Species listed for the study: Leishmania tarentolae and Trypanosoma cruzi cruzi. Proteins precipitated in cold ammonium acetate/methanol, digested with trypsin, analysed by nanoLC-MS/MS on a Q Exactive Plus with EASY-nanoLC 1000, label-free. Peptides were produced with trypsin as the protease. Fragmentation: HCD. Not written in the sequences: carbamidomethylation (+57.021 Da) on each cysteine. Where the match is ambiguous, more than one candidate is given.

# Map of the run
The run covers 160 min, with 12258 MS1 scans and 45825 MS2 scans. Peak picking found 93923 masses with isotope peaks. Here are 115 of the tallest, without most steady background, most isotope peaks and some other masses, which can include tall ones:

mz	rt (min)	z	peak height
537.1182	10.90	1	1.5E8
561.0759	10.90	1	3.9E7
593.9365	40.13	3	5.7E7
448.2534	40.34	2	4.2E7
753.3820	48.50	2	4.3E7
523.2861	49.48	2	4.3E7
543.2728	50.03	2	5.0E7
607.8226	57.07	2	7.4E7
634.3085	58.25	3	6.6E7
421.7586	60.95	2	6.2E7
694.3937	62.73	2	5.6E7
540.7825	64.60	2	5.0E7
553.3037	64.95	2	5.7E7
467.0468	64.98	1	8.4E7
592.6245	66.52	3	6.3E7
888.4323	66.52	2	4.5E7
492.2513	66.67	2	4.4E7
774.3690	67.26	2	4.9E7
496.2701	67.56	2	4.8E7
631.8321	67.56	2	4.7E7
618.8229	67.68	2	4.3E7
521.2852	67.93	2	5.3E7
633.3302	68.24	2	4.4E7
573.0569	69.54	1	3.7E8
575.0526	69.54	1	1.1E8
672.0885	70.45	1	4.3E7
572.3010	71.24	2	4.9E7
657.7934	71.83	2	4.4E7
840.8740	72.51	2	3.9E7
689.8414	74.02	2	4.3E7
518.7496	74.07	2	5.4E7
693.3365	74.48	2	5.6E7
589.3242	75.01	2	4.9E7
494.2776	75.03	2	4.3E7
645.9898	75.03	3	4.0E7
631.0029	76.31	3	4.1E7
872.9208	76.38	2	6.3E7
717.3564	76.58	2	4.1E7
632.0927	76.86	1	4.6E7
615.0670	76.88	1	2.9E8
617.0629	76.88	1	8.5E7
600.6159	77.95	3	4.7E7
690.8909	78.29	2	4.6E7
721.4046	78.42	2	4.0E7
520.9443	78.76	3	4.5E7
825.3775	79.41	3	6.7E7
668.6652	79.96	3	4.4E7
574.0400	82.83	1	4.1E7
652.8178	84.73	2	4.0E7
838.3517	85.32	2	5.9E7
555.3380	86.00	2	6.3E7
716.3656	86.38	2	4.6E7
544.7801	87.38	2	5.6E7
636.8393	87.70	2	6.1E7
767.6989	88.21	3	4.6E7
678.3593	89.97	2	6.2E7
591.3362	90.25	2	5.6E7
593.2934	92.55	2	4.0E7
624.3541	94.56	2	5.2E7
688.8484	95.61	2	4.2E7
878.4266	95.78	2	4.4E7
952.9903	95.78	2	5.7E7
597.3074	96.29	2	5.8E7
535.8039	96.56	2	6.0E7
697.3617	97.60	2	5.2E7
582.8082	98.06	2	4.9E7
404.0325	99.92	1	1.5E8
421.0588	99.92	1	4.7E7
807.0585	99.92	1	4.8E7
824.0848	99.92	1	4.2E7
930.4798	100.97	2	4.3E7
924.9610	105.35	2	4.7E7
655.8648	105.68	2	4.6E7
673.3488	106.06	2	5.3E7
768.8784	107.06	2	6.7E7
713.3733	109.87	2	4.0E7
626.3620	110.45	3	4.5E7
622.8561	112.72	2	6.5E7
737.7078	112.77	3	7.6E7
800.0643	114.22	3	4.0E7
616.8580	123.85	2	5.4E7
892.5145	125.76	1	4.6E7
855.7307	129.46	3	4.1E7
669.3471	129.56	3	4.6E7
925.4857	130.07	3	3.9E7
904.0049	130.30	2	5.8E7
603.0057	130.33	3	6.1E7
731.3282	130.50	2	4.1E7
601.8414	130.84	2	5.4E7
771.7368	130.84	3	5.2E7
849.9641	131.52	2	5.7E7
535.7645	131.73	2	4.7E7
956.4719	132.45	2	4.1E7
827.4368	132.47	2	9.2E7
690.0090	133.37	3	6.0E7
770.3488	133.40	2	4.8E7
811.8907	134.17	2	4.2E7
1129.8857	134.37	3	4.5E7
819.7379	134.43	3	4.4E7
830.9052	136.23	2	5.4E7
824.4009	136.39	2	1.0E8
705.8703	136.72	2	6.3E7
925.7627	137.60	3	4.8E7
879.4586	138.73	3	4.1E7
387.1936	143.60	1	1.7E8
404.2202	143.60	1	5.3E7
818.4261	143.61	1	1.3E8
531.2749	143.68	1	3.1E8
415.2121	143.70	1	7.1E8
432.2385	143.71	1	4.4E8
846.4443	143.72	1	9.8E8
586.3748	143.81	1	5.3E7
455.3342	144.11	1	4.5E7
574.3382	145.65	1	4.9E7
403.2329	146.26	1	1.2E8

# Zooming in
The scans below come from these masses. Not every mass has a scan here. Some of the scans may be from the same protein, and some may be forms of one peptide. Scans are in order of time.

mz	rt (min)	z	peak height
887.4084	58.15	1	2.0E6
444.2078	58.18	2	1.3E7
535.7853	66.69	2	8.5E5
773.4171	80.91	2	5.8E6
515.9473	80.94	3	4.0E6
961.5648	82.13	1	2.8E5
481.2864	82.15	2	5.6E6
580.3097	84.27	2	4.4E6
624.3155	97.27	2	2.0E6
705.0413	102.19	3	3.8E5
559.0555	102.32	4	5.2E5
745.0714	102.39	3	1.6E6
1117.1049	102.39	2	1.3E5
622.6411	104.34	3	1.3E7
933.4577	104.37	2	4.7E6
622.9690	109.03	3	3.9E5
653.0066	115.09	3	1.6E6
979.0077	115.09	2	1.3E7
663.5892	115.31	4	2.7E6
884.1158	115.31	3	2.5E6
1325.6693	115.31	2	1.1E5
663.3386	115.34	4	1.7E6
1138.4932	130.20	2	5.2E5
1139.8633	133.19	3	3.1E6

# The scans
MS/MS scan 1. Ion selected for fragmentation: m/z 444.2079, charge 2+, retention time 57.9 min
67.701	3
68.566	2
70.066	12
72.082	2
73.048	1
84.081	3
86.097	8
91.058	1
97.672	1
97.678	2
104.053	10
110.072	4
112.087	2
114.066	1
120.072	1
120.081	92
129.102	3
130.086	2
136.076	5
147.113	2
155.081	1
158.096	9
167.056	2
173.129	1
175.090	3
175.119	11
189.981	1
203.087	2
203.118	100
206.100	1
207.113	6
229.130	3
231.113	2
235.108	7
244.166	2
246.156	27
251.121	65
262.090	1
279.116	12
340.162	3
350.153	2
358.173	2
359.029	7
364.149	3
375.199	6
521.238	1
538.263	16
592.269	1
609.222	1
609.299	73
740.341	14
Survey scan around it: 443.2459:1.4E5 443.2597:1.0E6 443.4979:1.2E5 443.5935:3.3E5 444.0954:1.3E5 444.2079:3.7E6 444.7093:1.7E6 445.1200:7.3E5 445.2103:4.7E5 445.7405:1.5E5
Matched peaks:
ion	m/z
y1	175.119
y2	246.156
y3	375.199
y4	538.263
y5	609.299
y6	740.341
b2	279.116
b3	350.153
y2-NH3	229.130
y3-NH3	358.173
y4-NH3	521.238
y5-NH3	592.269
a2	251.121
int. MA-CO	175.090
int. MA	203.087
int. AY-CO	207.113
int. AY	235.108
int. AYE	364.149
immonium M	104.053
immonium R-NH3	112.087
immonium F	120.081
immonium Y	136.076
Proposed peptide: FMAYEAR
ID confidence: 0.99

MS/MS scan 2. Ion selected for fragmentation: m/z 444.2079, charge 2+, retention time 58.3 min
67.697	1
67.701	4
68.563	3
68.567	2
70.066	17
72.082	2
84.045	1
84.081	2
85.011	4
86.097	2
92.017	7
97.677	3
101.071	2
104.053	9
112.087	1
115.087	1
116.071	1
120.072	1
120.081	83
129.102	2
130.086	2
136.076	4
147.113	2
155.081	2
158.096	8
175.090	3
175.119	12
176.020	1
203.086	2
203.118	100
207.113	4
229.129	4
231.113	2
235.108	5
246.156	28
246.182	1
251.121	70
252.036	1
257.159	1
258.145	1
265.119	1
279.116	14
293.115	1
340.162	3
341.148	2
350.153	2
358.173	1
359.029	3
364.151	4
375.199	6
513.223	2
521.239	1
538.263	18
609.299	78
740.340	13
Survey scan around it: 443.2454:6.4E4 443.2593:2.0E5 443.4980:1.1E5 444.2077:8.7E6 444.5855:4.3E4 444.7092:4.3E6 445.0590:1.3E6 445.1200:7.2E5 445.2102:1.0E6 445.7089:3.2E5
Same precursor as scan 1 and at about the same time. The peaks in common include that scan's b2, b3, y1, y2, y3, y4, y5 and y6.
Matched peaks:
ion	m/z
y1	175.119
y2	246.156
y3	375.199
y4	538.263
y5	609.299
y6	740.340
b2	279.116
b3	350.153
y2-NH3	229.129
y3-NH3	358.173
y4-NH3	521.239
a2	251.121
int. MA-CO	175.090
int. MA	203.086
int. AY-CO	207.113
int. AY	235.108
int. YE-CO	265.119
int. YE	293.115
int. AYE	364.151
immonium E-H2O	84.045
immonium M	104.053
immonium R-NH3	112.087
immonium F	120.081
immonium Y	136.076
Proposed peptide: FMAYEAR
ID confidence: 0.99

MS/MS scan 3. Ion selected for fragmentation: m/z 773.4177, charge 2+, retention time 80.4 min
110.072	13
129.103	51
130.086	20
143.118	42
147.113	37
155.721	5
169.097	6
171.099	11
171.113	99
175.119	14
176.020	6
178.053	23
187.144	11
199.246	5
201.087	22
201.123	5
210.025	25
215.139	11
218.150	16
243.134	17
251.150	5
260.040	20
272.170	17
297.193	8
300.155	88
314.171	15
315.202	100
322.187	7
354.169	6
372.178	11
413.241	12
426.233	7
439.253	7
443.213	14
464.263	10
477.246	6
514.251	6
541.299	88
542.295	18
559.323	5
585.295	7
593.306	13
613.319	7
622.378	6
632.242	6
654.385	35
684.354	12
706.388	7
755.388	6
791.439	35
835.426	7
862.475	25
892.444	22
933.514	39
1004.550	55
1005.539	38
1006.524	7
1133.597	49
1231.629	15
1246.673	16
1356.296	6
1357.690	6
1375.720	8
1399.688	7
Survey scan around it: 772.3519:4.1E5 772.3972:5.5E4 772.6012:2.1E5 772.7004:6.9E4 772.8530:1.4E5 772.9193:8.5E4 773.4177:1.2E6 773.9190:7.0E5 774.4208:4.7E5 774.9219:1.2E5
Matched peaks:
ion	m/z
y1	147.113
y2	218.150
y3	315.202
y5	541.299
y6	654.385
y7	791.439
y8	862.475
y9	933.514
y10	1004.550
y11	1133.597
y12	1246.673
y13	1375.720
b2	171.113
b3	300.155
b4	413.241
b6	613.319
b7	684.354
b8	755.388
b9	892.444
b10	1005.539
b12	1231.629
y1-H2O	129.103
y1-NH3	130.086
y2-NH3	201.123
y3-H2O	297.193
y4-H2O	426.233
a2	143.118
int. PA	169.097
int. AE	201.087
int. EL-CO	215.139
int. EL	243.134
int. HL	251.150
int. AEL	314.171
int. AHL	322.187
int. ELE	372.178
int. AELE	443.213
int. HLPE	477.246
immonium H	110.072
Proposed peptide: VAELEAAAHLPEPAK
ID confidence: 0.99

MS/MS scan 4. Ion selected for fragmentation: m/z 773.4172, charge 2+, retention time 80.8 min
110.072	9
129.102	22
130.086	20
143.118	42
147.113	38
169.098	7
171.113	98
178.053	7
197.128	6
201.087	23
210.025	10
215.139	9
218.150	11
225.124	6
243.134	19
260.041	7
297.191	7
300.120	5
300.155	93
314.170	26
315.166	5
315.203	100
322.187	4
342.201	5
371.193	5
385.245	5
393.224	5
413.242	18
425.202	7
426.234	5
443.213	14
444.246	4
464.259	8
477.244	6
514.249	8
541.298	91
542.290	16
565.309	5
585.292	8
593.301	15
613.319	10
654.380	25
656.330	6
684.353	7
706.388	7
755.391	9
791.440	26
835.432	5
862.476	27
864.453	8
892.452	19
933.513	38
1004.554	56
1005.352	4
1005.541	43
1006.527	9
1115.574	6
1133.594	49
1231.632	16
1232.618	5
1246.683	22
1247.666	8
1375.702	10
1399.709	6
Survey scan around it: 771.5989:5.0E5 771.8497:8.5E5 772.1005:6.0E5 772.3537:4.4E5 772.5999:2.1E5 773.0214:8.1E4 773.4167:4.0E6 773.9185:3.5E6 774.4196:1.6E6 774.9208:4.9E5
Same precursor as scan 3 and at about the same time. Shared peaks include that scan's y5, y6, y7, y8, y9, y10, y11 and y12.
Matched peaks:
ion	m/z
y1	147.113
y2	218.150
y3	315.203
y4	444.246
y5	541.298
y6	654.380
y7	791.440
y8	862.476
y9	933.513
y10	1004.554
y11	1133.594
y12	1246.683
b2	171.113
b3	300.155
b4	413.242
b6	613.319
b7	684.353
b8	755.391
b9	892.452
b10	1005.541
b12	1231.632
b14	1399.709
y1-H2O	129.102
y1-NH3	130.086
y3-H2O	297.191
y4-H2O	426.234
y11-H2O	1115.574
a2	143.118
a4	385.245
a9	864.453
int. PA	169.098
int. AE	201.087
int. EL-CO	215.139
int. EL-H2O	225.124
int. EL	243.134
int. AEL	314.170
int. AHL	322.187
int. AAHL	393.224
int. AELE	443.213
int. HLPE	477.244
immonium H	110.072
Proposed peptide: VAELEAAAHLPEPAK
ID confidence: 0.99

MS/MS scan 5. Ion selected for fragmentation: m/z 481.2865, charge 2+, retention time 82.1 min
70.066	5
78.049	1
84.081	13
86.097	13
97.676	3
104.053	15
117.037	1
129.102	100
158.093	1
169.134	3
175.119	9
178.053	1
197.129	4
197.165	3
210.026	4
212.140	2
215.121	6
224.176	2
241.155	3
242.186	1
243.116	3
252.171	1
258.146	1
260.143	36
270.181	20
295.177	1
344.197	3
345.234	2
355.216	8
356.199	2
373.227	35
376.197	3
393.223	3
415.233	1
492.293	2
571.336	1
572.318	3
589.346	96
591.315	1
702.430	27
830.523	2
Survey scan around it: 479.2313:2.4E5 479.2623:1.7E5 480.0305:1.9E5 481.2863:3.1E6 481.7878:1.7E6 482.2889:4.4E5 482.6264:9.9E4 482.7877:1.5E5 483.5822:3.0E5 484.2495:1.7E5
Matched peaks:
ion	m/z
y1	175.119
y3	393.223
y4	492.293
y5	589.346
y5^2+	295.177
y6	702.430
y7	830.523
b2	260.143
b3	373.227
y1-NH3	158.093
y3-NH3	376.197
y5-NH3	572.318
b2-NH3	243.116
b3-H2O	355.216
b3-NH3	356.199
a3	345.234
int. PV-CO	169.134
int. PV	197.129
int. KI	242.186
int. PVF	344.197
int. PVFA	415.233
immonium P	70.066
immonium K-NH3	84.081
immonium L/I	86.097
immonium M	104.053
Proposed peptide: MKIPVFAR
ID confidence: 0.99

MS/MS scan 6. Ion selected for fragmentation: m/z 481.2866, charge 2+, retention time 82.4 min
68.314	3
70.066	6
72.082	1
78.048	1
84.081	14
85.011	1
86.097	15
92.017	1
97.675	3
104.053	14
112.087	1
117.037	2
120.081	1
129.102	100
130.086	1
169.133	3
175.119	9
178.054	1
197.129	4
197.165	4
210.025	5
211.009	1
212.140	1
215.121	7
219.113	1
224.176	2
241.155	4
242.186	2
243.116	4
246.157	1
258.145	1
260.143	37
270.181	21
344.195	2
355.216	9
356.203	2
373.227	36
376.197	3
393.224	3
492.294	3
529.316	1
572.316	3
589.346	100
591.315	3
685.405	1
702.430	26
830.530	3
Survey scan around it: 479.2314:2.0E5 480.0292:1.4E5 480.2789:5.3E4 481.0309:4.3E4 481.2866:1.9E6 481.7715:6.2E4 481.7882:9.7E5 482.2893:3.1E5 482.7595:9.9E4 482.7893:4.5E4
Same precursor as scan 5 and at about the same time. Recurring here: that scan's b2, b3, y1, y3, y4, y5, y6 and y7.
Matched peaks:
ion	m/z
y1	175.119
y2	246.157
y3	393.224
y4	492.294
y5	589.346
y6	702.430
y7	830.530
b2	260.143
b3	373.227
y3-NH3	376.197
y5-NH3	572.316
y6-NH3	685.405
b2-NH3	243.116
b3-H2O	355.216
b3-NH3	356.203
int. PV-CO	169.133
int. PV	197.129
int. FA	219.113
int. KI	242.186
int. PVF	344.195
immonium P	70.066
immonium V	72.082
immonium K-NH3	84.081
immonium L/I	86.097
immonium M	104.053
immonium R-NH3	112.087
immonium F	120.081
Proposed peptide: MKIPVFAR
ID confidence: 0.99

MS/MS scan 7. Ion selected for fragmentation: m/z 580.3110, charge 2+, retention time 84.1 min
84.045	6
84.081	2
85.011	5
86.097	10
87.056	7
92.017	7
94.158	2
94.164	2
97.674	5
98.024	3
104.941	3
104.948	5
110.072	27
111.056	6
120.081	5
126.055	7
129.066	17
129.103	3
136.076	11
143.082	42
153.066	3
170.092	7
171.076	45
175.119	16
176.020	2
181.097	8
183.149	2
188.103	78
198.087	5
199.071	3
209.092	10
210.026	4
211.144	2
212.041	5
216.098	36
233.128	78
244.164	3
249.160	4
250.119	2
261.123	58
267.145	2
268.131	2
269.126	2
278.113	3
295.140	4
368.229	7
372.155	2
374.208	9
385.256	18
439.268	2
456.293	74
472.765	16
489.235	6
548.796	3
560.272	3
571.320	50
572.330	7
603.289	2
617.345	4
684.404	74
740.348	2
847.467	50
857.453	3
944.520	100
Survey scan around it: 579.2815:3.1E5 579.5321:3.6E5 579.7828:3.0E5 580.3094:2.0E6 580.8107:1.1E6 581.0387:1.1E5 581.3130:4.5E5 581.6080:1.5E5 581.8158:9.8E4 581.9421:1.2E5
Matched peaks:
ion	m/z
y1	175.119
y3	385.256
y4	456.293
y5	571.320
y6	684.404
y7	847.467
y8	944.520
y8^2+	472.765
b2	216.098
y3-NH3	368.229
y4-NH3	439.268
b2-H2O	198.087
b2-NH3	199.071
b3-H2O	295.140
a1	87.056
a2	188.103
int. PL-CO	183.149
int. PL	211.144
int. PY-CO	233.128
int. PY	261.123
int. PYL	374.208
int. PYLD	489.235
int. PYLDA	560.272
immonium L/I	86.097
immonium Y	136.076
Proposed peptide: NTPYLDAPLR
ID confidence: 0.99

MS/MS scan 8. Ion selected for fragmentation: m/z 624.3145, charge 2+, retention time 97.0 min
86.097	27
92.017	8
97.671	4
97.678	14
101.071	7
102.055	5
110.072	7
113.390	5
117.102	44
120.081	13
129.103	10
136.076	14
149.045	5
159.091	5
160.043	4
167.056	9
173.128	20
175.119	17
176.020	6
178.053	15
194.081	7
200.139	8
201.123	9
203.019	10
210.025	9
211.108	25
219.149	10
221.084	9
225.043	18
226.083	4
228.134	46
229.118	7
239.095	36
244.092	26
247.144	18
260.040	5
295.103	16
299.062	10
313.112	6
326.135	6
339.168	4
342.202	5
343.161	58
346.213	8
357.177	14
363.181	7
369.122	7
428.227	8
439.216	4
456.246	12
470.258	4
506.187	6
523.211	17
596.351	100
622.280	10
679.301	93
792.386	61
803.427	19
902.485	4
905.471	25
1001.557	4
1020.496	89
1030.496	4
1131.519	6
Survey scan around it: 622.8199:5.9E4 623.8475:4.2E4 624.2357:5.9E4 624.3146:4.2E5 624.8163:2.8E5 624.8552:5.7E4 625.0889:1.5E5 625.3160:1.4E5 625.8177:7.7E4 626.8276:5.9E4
Matched peaks:
ion	m/z
y1	175.119
y3	363.181
y4	523.211
y5	622.280
y6	679.301
y7	792.386
y8	905.471
y9	1020.496
b2	228.134
b3	343.161
b4	456.246
y4-NH3	506.187
y10-NH3	1131.519
b2-NH3	211.108
b3-NH3	326.135
b4-NH3	439.216
a2	200.139
int. DL-CO	201.123
int. DL	229.118
int. QD	244.092
int. DLL	342.202
int. QDL	357.177
int. QDLL	470.258
immonium L/I	86.097
immonium Q	101.071
Proposed peptide: VQDLLGVCGMR
ID confidence: 0.99

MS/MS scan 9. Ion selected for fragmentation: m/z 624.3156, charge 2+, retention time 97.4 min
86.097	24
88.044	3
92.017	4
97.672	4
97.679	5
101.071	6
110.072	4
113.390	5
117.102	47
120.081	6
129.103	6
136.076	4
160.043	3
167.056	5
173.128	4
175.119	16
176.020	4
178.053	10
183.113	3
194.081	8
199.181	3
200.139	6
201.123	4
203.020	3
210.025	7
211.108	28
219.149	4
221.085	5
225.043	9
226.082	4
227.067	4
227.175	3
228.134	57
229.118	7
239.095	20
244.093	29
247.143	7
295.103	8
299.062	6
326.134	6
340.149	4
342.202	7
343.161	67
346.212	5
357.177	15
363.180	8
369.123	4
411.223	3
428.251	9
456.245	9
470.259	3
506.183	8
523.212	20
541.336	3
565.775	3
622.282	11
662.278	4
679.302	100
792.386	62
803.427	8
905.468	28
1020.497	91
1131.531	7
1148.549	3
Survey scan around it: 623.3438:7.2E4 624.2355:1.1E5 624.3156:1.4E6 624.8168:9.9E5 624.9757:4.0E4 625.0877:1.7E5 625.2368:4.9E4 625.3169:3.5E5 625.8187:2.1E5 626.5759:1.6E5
Same precursor as scan 8 and at about the same time. Recurring here: that scan's y1, y3, y4, y5, y6, y7, y8 and y9.
Matched peaks:
ion	m/z
y1	175.119
y3	363.180
y4	523.212
y5	622.282
y6	679.302
y7	792.386
y8	905.468
y9	1020.497
y10	1148.549
b2	228.134
b3	343.161
b4	456.245
y4-NH3	506.183
y6-NH3	662.278
y10-NH3	1131.531
y10-H2O^2+	565.775
b2-NH3	211.108
b3-NH3	326.134
a2	200.139
a4	428.251
int. LL-CO	199.181
int. DL-CO	201.123
int. LL	227.175
int. DL	229.118
int. QD	244.093
int. DLL	342.202
int. QDL	357.177
int. QDLL	470.259
immonium L/I	86.097
immonium Q	101.071
Proposed peptide: VQDLLGVCGMR
ID confidence: 0.99

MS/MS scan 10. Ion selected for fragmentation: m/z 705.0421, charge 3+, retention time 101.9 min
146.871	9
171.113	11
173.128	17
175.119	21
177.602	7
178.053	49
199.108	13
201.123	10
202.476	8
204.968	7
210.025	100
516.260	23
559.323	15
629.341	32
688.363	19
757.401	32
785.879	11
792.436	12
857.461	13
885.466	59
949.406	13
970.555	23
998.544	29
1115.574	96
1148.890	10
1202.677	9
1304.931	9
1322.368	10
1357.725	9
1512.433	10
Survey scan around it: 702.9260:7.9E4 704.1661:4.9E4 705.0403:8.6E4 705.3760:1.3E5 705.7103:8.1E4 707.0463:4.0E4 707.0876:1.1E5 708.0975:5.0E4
Matched peaks:
ion	m/z
y1	175.119
y5	559.323
y6	688.363
y10	1115.574
b4	516.260
b5	629.341
b6	757.401
b7	885.466
b8	998.544
a7	857.461
a8	970.555
int. PT-CO	171.113
int. PT	199.108
Proposed peptide: RVMELQQLPTTQEGDVLR
ID confidence: 0.90

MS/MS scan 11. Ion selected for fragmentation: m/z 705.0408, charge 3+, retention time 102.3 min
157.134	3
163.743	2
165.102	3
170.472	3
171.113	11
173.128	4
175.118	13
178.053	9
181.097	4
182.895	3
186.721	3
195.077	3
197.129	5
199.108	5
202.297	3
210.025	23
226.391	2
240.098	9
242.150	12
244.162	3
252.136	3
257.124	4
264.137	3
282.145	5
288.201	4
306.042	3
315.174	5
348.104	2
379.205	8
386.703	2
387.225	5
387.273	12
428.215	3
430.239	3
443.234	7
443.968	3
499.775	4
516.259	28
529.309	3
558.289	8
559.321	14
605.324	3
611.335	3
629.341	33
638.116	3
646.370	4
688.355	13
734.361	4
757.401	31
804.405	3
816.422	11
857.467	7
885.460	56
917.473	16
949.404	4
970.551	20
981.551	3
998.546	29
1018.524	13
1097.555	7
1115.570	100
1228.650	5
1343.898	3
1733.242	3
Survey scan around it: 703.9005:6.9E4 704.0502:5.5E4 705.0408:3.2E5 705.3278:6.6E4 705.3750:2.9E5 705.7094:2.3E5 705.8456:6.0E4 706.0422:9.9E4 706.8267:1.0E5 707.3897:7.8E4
The same precursor as scan 10 and at about the same time. Shared peaks include that scan's b5, b6, b7, b8, y1, y5, y6 and y10.
Matched peaks:
ion	m/z
y1	175.118
y2	288.201
y3	387.273
y5	559.321
y6	688.355
y7	816.422
y8	917.473
y9	1018.524
y10	1115.570
y10^2+	558.289
y11	1228.650
b4	516.259
b5	629.341
b5^2+	315.174
b6	757.401
b6^2+	379.205
b7	885.460
b7^2+	443.234
b8	998.546
b8^2+	499.775
y10-H2O	1097.555
b5-H2O	611.335
a7	857.467
a8	970.551
int. PT-CO	171.113
int. PT-H2O	181.097
int. PT	199.108
int. LQ	242.150
int. QQ	257.124
int. PTTQ	428.215
Proposed peptide: RVMELQQLPTTQEGDVLR
ID confidence: 0.99

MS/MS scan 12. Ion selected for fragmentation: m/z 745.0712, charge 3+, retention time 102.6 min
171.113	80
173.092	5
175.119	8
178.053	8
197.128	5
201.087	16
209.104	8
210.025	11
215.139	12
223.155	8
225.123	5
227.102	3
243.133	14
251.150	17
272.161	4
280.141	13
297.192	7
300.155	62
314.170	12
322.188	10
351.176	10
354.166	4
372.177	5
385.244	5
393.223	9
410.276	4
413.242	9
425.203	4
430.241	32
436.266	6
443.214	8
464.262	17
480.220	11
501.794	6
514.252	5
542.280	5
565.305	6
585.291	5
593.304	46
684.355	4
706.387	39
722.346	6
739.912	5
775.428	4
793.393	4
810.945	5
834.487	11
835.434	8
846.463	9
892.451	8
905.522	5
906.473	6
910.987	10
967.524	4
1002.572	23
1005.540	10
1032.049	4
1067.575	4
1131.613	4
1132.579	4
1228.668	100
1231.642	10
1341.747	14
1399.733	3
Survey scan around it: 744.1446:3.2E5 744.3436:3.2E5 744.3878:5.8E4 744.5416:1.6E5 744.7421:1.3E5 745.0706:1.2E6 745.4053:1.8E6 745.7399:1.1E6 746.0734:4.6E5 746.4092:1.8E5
Relative to scan 3, this peptide measures about 687.37 Da heavier. Shared peaks include that scan's b2, b3, b4, b7, b9, b10 and b12. Moved by the same mass: that scan's y1 to 834.487 (y7 here), y2 to 905.522 (y8 here), y3 to 1002.572 (y9 here), y5 to 1228.668 (y11 here), y6 to 1341.747 (y12 here).
Matched peaks:
ion	m/z
y1	175.119
y4	430.241
y5	593.304
y6	706.387
y7	834.487
y8	905.522
y9	1002.572
y9^2+	501.794
y10	1131.613
y11	1228.668
y12	1341.747
y13^2+	739.912
y14^2+	775.428
y15^2+	810.945
y16^2+	846.463
y17^2+	910.987
y18^2+	967.524
y19^2+	1032.049
y20^2+	1067.575
b2	171.113
b3	300.155
b4	413.242
b5	542.280
b7	684.355
b9	892.451
b10	1005.540
b12	1231.642
b14	1399.733
a3	272.161
a4	385.244
int. AE-CO	173.092
int. AE	201.087
int. AH	209.104
int. EL-CO	215.139
int. HL-CO	223.155
int. EL-H2O	225.123
int. PE	227.102
int. EL	243.133
int. HL	251.150
int. AAH	280.141
int. PAK	297.192
int. AEL	314.170
int. AHL	322.188
int. AAAH	351.176
int. ELE-H2O	354.166
int. ELE	372.177
int. AAHL	393.223
int. PAKL	410.276
int. AELE	443.214
Proposed peptide: VAELEAAAHLPEPAKLYPGTR
ID confidence: 0.99

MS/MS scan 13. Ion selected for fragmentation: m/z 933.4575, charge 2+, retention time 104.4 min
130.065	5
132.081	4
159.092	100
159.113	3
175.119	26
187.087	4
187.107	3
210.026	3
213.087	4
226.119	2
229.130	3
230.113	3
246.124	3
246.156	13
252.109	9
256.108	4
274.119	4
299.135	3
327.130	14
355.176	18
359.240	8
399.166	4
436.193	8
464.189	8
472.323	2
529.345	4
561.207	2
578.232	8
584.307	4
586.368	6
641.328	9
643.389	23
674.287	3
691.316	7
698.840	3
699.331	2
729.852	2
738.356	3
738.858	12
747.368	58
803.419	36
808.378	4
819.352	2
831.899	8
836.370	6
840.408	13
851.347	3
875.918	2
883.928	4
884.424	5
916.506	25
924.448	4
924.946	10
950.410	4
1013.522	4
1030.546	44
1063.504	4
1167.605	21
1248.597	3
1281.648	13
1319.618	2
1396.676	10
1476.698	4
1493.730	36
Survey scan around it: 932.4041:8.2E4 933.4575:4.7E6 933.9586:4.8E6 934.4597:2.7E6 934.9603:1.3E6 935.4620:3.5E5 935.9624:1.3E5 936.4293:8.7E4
Matched peaks:
ion	m/z
y1	175.119
y2	246.156
y3	359.240
y4	472.323
y5	529.345
y6	586.368
y7	643.389
y8	803.419
y9	916.506
y10	1030.546
y11	1167.605
y11^2+	584.307
y12	1281.648
y12^2+	641.328
y13	1396.676
y13^2+	698.840
y14	1493.730
y14^2+	747.368
y15^2+	840.408
y16^2+	883.928
b2	187.107
b7	836.370
b8	950.410
b9	1063.504
y2-NH3	229.130
y10-NH3	1013.522
y14-NH3	1476.698
y14-H2O^2+	738.356
y14-NH3^2+	738.858
y15-NH3^2+	831.899
b3-H2O	355.176
a2	159.113
a7	808.378
precursor-H2O^2+	924.448
precursor-NH3^2+	924.946
int. PD	213.087
int. SW-CO	246.124
int. NH	252.109
int. SW-H2O	256.108
int. SW	274.119
int. PDN	327.130
int. WPD	399.166
int. PDNH	464.189
int. PDNHN	578.232
int. PDNHNL	691.316
immonium W	159.092
y16^2+ iso1	884.424
Proposed peptide: VSWPDNHNLCGGGLLAR
ID confidence: 0.99

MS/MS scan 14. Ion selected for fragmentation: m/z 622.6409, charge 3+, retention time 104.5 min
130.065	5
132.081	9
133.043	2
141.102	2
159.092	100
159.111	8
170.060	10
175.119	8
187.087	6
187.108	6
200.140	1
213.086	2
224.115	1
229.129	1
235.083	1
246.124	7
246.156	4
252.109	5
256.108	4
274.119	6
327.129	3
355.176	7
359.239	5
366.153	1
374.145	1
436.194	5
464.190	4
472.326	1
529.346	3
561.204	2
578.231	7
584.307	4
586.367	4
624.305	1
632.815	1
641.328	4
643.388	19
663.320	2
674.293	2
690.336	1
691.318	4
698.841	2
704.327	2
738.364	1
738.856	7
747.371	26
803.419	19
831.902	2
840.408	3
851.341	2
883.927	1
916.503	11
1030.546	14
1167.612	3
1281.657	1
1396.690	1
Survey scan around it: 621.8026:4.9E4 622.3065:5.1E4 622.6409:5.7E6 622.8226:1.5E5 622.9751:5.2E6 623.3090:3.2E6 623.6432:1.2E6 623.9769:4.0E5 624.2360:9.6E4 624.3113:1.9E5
Same neutral mass as scan 13, at another charge and at about the same time. Recurring here: that scan's y11, y11^2+, y12, y12^2+, y13^2+, y14^2+, y15^2+ and y16^2+.
Matched peaks:
ion	m/z
y1	175.119
y2	246.156
y3	359.239
y4	472.326
y5	529.346
y6	586.367
y7	643.388
y8	803.419
y9	916.503
y10	1030.546
y11	1167.612
y11^2+	584.307
y12	1281.657
y12^2+	641.328
y13^2+	698.841
y14^2+	747.371
y15^2+	840.408
y16^2+	883.927
b2	187.108
y2-NH3	229.129
y12-NH3^2+	632.815
y14-H2O^2+	738.364
y14-NH3^2+	738.856
y15-NH3^2+	831.902
b3-H2O	355.176
a2	159.111
int. PD	213.086
int. NH-CO	224.115
int. SW-CO	246.124
int. NH	252.109
int. SW-H2O	256.108
int. SW	274.119
int. PDN	327.129
int. NHN	366.153
int. PDNH	464.190
int. PDNHN	578.231
int. PDNHNL	691.318
immonium C(cam)	133.043
immonium W	159.092
Proposed peptide: VSWPDNHNLCGGGLLAR
ID confidence: 0.99

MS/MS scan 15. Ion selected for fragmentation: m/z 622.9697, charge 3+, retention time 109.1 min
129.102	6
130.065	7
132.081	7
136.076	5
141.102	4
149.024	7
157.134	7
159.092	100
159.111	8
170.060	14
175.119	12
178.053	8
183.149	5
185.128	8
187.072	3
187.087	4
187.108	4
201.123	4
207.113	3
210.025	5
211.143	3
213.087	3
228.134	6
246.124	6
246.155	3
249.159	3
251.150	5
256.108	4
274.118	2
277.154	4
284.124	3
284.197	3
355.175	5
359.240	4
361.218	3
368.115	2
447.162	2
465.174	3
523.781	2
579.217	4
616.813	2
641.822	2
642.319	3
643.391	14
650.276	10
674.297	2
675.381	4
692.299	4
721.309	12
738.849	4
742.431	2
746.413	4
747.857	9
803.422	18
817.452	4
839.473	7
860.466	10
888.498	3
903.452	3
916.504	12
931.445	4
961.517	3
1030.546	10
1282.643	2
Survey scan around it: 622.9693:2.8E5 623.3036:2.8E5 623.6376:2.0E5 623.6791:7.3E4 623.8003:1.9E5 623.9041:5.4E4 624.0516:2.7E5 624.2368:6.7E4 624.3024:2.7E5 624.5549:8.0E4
Relative to scan 14, this peptide measures about 0.99 Da heavier. Shared peaks include that scan's b2, y1, y2, y3, y7, y8, y9 and y10. Moved by the same mass, divided by the ion's charge: that scan's y12 to 1282.643, y12^2+ to 641.822, y14^2+ to 747.857.
Matched peaks:
ion	m/z
y1	175.119
y2	246.155
y3	359.240
y7	643.391
y8	803.422
y9	916.504
y10	1030.546
y12	1282.643
y12^2+	641.822
y14^2+	747.857
b2	187.108
y14-H2O^2+	738.849
b3-H2O	355.175
a2	159.111
int. LA-CO	157.134
int. LA	185.128
int. PD	213.087
int. NL	228.134
int. SW-CO	246.124
int. SW-H2O	256.108
int. SW	274.118
int. GLL	284.197
int. PDN[Deamidated]H	465.174
int. PDN[Deamidated]HN	579.217
int. PDN[Deamidated]HNL	692.299
immonium W	159.092
y12^2+ iso1	642.319
Proposed peptide: VSWPDN[Deamidated]HNLCGGGLLAR
ID confidence: 0.90
Not ruled out: VSWPDNHN[Deamidated]LCGGGLLAR - 0.05
The fragments leave the site open.

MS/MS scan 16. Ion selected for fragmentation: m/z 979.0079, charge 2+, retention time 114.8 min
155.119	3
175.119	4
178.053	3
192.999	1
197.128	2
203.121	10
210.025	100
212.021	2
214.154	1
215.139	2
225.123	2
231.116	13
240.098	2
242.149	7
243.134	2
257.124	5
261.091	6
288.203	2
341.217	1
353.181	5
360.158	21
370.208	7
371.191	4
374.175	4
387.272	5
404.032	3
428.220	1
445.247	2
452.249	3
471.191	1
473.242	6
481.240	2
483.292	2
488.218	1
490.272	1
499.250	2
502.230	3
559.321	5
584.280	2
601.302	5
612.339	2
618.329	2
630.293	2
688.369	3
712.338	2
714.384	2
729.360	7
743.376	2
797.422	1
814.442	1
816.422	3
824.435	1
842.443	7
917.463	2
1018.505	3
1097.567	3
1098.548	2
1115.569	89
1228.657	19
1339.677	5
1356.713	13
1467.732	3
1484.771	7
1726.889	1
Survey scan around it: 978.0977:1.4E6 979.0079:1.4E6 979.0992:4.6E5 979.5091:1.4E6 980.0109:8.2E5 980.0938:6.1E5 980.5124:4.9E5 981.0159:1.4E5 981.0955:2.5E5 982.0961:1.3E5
Relative to scan 11, this peptide measures about 156.10 Da lighter. The peaks in common include that scan's y2, y3, y5, y6, y7, y8, y10 and y11. Moved by the same mass: that scan's b4 to 360.158 (b3 here), b5 to 473.242 (b4 here), b6 to 601.302 (b5 here), b7 to 729.360 (b6 here), b8 to 842.443 (b7 here).
Matched peaks:
ion	m/z
y1	175.119
y2	288.203
y3	387.272
y5	559.321
y6	688.369
y7	816.422
y8	917.463
y10	1115.569
y11	1228.657
y12	1356.713
y13	1484.771
y15	1726.889
b2	231.116
b3	360.158
b4	473.242
b5	601.302
b6	729.360
b7	842.443
y10-H2O	1097.567
y10-NH3	1098.548
y12-NH3	1339.677
y13-NH3	1467.732
b5-NH3	584.280
b6-NH3	712.338
b7-H2O	824.435
a2	203.121
a4	445.247
int. LQ-CO	214.154
int. EL-CO	215.139
int. EL-H2O	225.123
int. LQ	242.149
int. EL	243.134
int. QQ	257.124
int. ME	261.091
int. ELQ-H2O	353.181
int. LQQ	370.208
int. ELQ	371.191
int. MEL	374.175
int. LQQL	483.292
int. ELQQ	499.250
int. MELQ	502.230
Proposed peptide: VMELQQLPTTQEGDVLR
ID confidence: 0.99

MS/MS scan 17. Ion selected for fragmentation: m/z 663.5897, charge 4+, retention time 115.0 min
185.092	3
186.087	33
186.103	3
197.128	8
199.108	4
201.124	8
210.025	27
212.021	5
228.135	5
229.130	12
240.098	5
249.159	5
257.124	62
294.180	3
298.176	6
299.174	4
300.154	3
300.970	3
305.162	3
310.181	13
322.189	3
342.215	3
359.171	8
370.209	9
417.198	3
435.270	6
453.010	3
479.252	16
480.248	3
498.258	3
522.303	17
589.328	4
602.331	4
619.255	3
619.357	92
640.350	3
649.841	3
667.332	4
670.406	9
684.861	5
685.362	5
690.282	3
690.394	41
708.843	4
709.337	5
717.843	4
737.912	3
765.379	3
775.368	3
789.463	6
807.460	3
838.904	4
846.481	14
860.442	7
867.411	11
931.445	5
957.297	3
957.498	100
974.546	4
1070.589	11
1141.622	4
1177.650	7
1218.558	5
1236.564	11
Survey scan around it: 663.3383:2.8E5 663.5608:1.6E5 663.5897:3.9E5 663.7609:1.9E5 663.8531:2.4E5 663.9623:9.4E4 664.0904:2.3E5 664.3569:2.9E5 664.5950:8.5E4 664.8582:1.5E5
Matched peaks:
ion	m/z
y2	322.189
y3	435.270
y4	522.303
y5	619.357
y5^2+	310.181
y6	690.394
y7	789.463
y8	846.481
y10	974.546
b2	201.124
b4	417.198
b6	667.332
b8	867.411
b11	1236.564
b13^2+	717.843
b15^2+	838.904
b18^2+	931.445
y2-NH3	305.162
y5-NH3	602.331
y10-NH3	957.498
y10-NH3^2+	479.252
b11-H2O	1218.558
b13-H2O^2+	708.843
b14-H2O^2+	765.379
int. PS	185.092
int. GAG	186.087
int. TP	199.108
int. AGV	228.135
int. PSL	298.176
int. AGVA	299.174
int. TPT	300.154
int. PTIEG	498.258
Proposed peptide: TVTDLHAEHMTPTIEGAGVAPSLFR as its M+1 isotope
ID confidence: 0.99

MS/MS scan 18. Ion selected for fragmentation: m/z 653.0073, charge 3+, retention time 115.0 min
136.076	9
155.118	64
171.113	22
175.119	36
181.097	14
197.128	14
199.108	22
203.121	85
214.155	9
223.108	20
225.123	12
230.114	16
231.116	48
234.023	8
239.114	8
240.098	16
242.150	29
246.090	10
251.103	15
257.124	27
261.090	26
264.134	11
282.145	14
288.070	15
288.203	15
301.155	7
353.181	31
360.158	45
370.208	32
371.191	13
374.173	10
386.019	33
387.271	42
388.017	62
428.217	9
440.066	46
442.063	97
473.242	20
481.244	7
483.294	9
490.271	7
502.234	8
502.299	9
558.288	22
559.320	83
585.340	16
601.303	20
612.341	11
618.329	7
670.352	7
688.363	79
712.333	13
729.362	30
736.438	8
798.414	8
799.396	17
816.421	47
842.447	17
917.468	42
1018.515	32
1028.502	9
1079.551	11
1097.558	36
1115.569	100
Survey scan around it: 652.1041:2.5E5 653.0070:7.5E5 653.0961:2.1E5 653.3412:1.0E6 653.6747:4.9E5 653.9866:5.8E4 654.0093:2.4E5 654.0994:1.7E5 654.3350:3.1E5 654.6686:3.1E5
The same neutral mass as scan 16, at another charge and at about the same time. Shared peaks include that scan's y1, y2, y3, y5, y6, y7, y8 and y10.
Matched peaks:
ion	m/z
y1	175.119
y2	288.203
y3	387.271
y4	502.299
y5	559.320
y6	688.363
y7	816.421
y8	917.468
y9	1018.515
y10	1115.569
y10^2+	558.288
b2	231.116
b3	360.158
b4	473.242
b5	601.303
b6	729.362
b7	842.447
y6-H2O	670.352
y7-H2O	798.414
y7-NH3	799.396
y10-H2O	1097.558
b6-NH3	712.333
a2	203.121
int. PT-CO	171.113
int. PT-H2O	181.097
int. PT	199.108
int. LQ-CO	214.155
int. TQ	230.114
int. LQ	242.150
int. QQ	257.124
int. ME	261.090
int. ELQ-H2O	353.181
int. LQQ	370.208
int. ELQ	371.191
int. MEL	374.173
int. PTTQ	428.217
int. LQQL	483.294
int. MELQ	502.234
Proposed peptide: VMELQQLPTTQEGDVLR
ID confidence: 0.99

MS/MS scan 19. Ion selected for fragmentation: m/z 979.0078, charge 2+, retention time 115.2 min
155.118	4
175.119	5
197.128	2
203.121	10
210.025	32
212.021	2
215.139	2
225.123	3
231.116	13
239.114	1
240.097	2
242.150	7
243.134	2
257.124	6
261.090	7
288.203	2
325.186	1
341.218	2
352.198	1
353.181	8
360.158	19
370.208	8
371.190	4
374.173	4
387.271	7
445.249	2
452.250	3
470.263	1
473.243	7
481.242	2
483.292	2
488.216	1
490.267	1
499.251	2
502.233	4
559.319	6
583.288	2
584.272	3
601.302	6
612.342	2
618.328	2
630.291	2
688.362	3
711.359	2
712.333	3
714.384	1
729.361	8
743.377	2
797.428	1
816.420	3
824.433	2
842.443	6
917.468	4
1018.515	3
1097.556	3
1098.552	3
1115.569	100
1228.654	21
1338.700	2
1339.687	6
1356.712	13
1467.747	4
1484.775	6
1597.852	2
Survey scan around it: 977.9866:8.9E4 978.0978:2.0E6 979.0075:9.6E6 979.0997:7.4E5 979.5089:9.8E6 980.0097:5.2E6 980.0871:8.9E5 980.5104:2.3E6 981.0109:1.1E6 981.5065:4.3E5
Same precursor as scan 16 and at about the same time. Shared peaks include that scan's y5, y6, y7, y8, y10, y11, y12 and y13.
Matched peaks:
ion	m/z
y1	175.119
y2	288.203
y3	387.271
y5	559.319
y6	688.362
y7	816.420
y8	917.468
y9	1018.515
y10	1115.569
y11	1228.654
y12	1356.712
y13	1484.775
y14	1597.852
b2	231.116
b3	360.158
b4	473.243
b5	601.302
b6	729.361
b7	842.443
y10-H2O	1097.556
y10-NH3	1098.552
y12-H2O	1338.700
y12-NH3	1339.687
y13-NH3	1467.747
b5-H2O	583.288
b5-NH3	584.272
b6-NH3	712.333
b7-H2O	824.433
a2	203.121
a4	445.249
int. EL-CO	215.139
int. EL-H2O	225.123
int. LQ	242.150
int. EL	243.134
int. QQ	257.124
int. ME	261.090
int. ELQ-H2O	353.181
int. LQQ	370.208
int. ELQ	371.190
int. MEL	374.173
int. LQQL	483.292
int. ELQQ	499.251
int. MELQ	502.233
Proposed peptide: VMELQQLPTTQEGDVLR
ID confidence: 0.99

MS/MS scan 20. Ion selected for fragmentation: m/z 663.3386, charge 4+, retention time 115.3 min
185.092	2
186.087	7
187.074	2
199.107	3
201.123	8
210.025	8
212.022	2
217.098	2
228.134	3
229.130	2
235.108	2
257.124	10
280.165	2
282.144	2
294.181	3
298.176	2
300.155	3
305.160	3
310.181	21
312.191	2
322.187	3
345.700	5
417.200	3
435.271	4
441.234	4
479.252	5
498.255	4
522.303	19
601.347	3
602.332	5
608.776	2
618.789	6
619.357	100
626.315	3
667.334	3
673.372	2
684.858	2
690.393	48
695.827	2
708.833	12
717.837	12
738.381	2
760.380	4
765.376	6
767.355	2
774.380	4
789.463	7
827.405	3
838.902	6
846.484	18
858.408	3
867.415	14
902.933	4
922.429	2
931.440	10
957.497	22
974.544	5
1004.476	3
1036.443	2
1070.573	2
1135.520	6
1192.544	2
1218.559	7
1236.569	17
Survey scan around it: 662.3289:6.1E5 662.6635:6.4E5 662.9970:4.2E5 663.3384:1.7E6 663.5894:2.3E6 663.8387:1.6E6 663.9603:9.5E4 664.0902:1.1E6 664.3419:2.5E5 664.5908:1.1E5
Matched peaks:
ion	m/z
y2	322.187
y3	435.271
y4	522.303
y5	619.357
y5^2+	310.181
y6	690.393
y6^2+	345.700
y7	789.463
y8	846.484
y10	974.544
b2	201.123
b4	417.200
b7	738.381
b8	867.415
b9	1004.476
b10	1135.520
b11	1236.569
b11^2+	618.789
b13^2+	717.837
b14^2+	774.380
b15^2+	838.902
b17^2+	902.933
b18^2+	931.440
y2-NH3	305.160
y5-H2O	601.347
y5-NH3	602.332
y6-NH3	673.372
b11-H2O	1218.559
b13-H2O^2+	708.833
b14-H2O^2+	765.376
b16-H2O^2+	858.408
b18-H2O^2+	922.429
int. PS	185.092
int. GAG	186.087
int. TP	199.107
int. AGV	228.134
int. PSL-H2O	280.165
int. TPT-H2O	282.144
int. PTI-H2O	294.181
int. PSL	298.176
int. TPT	300.155
int. PTI	312.191
int. PTIE	441.234
int. PTIEG	498.255
Proposed peptide: TVTDLHAEHMTPTIEGAGVAPSLFR
ID confidence: 0.99

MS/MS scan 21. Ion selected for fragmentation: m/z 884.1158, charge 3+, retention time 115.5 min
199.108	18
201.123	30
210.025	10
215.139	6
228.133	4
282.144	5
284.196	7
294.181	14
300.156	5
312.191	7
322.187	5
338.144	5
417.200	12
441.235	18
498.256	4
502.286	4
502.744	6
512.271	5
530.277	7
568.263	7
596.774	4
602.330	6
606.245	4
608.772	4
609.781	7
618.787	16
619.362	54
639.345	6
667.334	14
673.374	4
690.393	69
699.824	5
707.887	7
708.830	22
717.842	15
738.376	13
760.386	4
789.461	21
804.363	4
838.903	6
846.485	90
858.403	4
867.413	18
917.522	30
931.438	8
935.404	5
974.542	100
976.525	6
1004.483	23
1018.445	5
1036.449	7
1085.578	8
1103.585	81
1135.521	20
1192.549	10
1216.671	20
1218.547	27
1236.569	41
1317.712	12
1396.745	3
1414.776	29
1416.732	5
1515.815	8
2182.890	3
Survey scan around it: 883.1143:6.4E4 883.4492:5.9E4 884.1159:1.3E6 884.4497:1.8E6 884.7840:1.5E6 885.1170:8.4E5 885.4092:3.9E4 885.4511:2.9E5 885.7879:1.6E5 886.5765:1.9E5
The same neutral mass as scan 20, at another charge and at about the same time. Shared peaks include that scan's b15^2+, b18^2+, y2, y5, y6, y7, y8 and y10.
Matched peaks:
ion	m/z
y2	322.187
y5	619.362
y6	690.393
y7	789.461
y8	846.485
y9	917.522
y10	974.542
y11	1103.585
y12	1216.671
y13	1317.712
y14	1414.776
y14^2+	707.887
y15	1515.815
b2	201.123
b4	417.200
b5	530.277
b6	667.334
b7	738.376
b8	867.413
b9	1004.483
b9^2+	502.744
b10	1135.521
b10^2+	568.263
b11	1236.569
b11^2+	618.787
b13^2+	717.842
b15^2+	838.903
b18^2+	931.438
y5-NH3	602.330
y6-NH3	673.374
y11-H2O	1085.578
y14-H2O	1396.745
b5-H2O	512.271
b11-H2O	1218.547
b11-H2O^2+	609.781
b13-H2O^2+	708.830
b16-H2O^2+	858.403
a5	502.286
a6	639.345
int. TP	199.108
int. TI	215.139
int. AGV	228.133
int. TPT-H2O	282.144
int. PTI-H2O	294.181
int. TPT	300.156
int. PTI	312.191
int. HAE	338.144
int. PTIE	441.235
int. PTIEG	498.256
Proposed peptide: TVTDLHAEHMTPTIEGAGVAPSLFR
ID confidence: 0.99

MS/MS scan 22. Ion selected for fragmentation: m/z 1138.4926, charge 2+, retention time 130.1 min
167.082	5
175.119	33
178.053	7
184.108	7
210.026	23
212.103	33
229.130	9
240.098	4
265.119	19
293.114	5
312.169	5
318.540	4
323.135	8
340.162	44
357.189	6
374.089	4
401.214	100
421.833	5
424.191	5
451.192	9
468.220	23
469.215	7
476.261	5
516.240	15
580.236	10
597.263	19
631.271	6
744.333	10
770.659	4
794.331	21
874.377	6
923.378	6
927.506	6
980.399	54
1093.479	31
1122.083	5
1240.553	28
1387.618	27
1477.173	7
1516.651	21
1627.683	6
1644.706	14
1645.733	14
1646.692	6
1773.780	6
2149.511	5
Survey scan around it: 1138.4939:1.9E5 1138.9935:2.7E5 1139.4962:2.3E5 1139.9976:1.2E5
Matched peaks:
ion	m/z
y1	175.119
y3	401.214
y4	516.240
y5	631.271
y6	794.331
y7	923.378
y8	980.399
y9	1093.479
y10	1240.553
y11	1387.618
y12	1516.651
y13	1644.706
b2	293.114
b13	1645.733
b13-H2O	1627.683
a2	265.119
int. PN-CO	184.108
int. PN	212.103
int. PNQ	340.162
int. PNQQ	468.220
int. PNQQE	597.263
int. PNQQEF	744.333
Proposed peptide: EYPNQQEFFLGEYDDPER
ID confidence: 0.99

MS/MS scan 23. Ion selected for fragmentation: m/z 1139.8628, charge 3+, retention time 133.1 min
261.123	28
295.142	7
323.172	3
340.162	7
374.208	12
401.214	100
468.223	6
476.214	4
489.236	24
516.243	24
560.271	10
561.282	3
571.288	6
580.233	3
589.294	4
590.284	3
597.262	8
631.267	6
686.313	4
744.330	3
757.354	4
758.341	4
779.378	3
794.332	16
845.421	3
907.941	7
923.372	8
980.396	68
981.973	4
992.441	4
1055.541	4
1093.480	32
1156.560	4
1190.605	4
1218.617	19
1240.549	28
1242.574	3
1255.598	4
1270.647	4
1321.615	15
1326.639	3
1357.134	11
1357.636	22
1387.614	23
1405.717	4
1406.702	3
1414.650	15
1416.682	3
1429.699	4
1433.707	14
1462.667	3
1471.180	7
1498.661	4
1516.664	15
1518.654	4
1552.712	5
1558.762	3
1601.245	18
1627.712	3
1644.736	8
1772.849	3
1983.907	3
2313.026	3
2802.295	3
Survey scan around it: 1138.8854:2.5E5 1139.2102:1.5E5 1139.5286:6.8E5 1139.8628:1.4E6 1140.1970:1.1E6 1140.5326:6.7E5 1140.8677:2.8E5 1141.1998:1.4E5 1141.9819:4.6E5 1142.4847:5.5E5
Matched peaks:
ion	m/z
y3	401.214
y4	516.243
y5	631.267
y6	794.332
y7	923.372
y8	980.396
y9	1093.480
y10	1240.549
y11	1387.614
y12	1516.664
y13	1644.736
y16^2+	992.441
y21^2+	1321.615
y22^2+	1357.134
y23^2+	1414.650
y24^2+	1471.180
y25^2+	1552.712
y26^2+	1601.245
b4	476.214
b5	589.294
b11	1270.647
b12	1433.707
b15	1772.849
y12-H2O	1498.661
y13-NH3	1627.712
y24-NH3^2+	1462.667
b3-H2O	295.142
b5-H2O	571.288
b6-H2O	686.313
b7-H2O	757.354
b7-NH3	758.341
b12-NH3	1416.682
a12	1405.717
int. PY	261.123
int. PNQ	340.162
int. PYL	374.208
int. PNQQ	468.223
int. PYLD	489.236
int. PYLDA	560.271
int. PNQQE	597.262
int. PNQQEF	744.330
y22^2+ iso1	1357.636
Proposed peptide: NTPYLDAPLREYPNQQEFFLGEYDDPER as its M+1 isotope
ID confidence: 0.99

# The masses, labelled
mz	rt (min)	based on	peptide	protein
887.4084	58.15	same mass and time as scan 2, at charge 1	FMAYEAR	Uncharacterized protein (A0A640KGG8)
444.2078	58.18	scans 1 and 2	FMAYEAR	Uncharacterized protein (A0A640KGG8)
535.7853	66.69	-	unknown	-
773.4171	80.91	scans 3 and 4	VAELEAAAHLPEPAK	Uncharacterized protein (A0A640KGG8)
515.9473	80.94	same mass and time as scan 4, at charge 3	VAELEAAAHLPEPAK	Uncharacterized protein (A0A640KGG8)
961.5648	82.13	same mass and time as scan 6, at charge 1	MKIPVFAR	Uncharacterized protein (A0A640KGG8)
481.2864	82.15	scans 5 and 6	MKIPVFAR	Uncharacterized protein (A0A640KGG8)
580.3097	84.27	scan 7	NTPYLDAPLR	Uncharacterized protein (A0A640KGG8)
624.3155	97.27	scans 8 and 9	VQDLLGVCGMR	Uncharacterized protein (A0A640KGG8)
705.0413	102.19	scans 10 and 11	RVMELQQLPTTQEGDVLR	Uncharacterized protein (A0A640KGG8)
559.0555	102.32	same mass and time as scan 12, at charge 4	VAELEAAAHLPEPAKLYPGTR	Uncharacterized protein (A0A640KGG8)
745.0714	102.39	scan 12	VAELEAAAHLPEPAKLYPGTR	Uncharacterized protein (A0A640KGG8)
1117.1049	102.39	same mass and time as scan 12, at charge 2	VAELEAAAHLPEPAKLYPGTR	Uncharacterized protein (A0A640KGG8)
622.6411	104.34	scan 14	VSWPDNHNLCGGGLLAR	Uncharacterized protein (A0A640KGG8)
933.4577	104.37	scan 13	VSWPDNHNLCGGGLLAR	Uncharacterized protein (A0A640KGG8)
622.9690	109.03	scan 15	VSWPDN[Deamidated]HNLCGGGLLAR (site uncertain)	Uncharacterized protein (A0A640KGG8)
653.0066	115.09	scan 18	VMELQQLPTTQEGDVLR	Uncharacterized protein (A0A640KGG8)
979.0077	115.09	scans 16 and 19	VMELQQLPTTQEGDVLR	Uncharacterized protein (A0A640KGG8)
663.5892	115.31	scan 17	TVTDLHAEHMTPTIEGAGVAPSLFR as its M+1 isotope	Uncharacterized protein (A0A640KGG8)
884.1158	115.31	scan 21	TVTDLHAEHMTPTIEGAGVAPSLFR	Uncharacterized protein (A0A640KGG8)
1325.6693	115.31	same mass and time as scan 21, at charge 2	TVTDLHAEHMTPTIEGAGVAPSLFR	Uncharacterized protein (A0A640KGG8)
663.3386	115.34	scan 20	TVTDLHAEHMTPTIEGAGVAPSLFR	Uncharacterized protein (A0A640KGG8)
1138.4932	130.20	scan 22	EYPNQQEFFLGEYDDPER	Uncharacterized protein (A0A640KGG8)
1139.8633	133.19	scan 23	NTPYLDAPLREYPNQQEFFLGEYDDPER as its M+1 isotope	Uncharacterized protein (A0A640KGG8)

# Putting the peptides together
- Scans 1, 2, 3, 4, 5, 6, 7, 8, 9, 10, 11, 12, 13, 14, 15, 16, 17, 18, 19, 20, 21, 22 and 23: 12 peptides of Uncharacterized protein (LtaPh_2316300, A0A640KGG8). These scans cover residues 423-475, 494-518, 559-583, 615-625 and 628-648 of its 778 residues.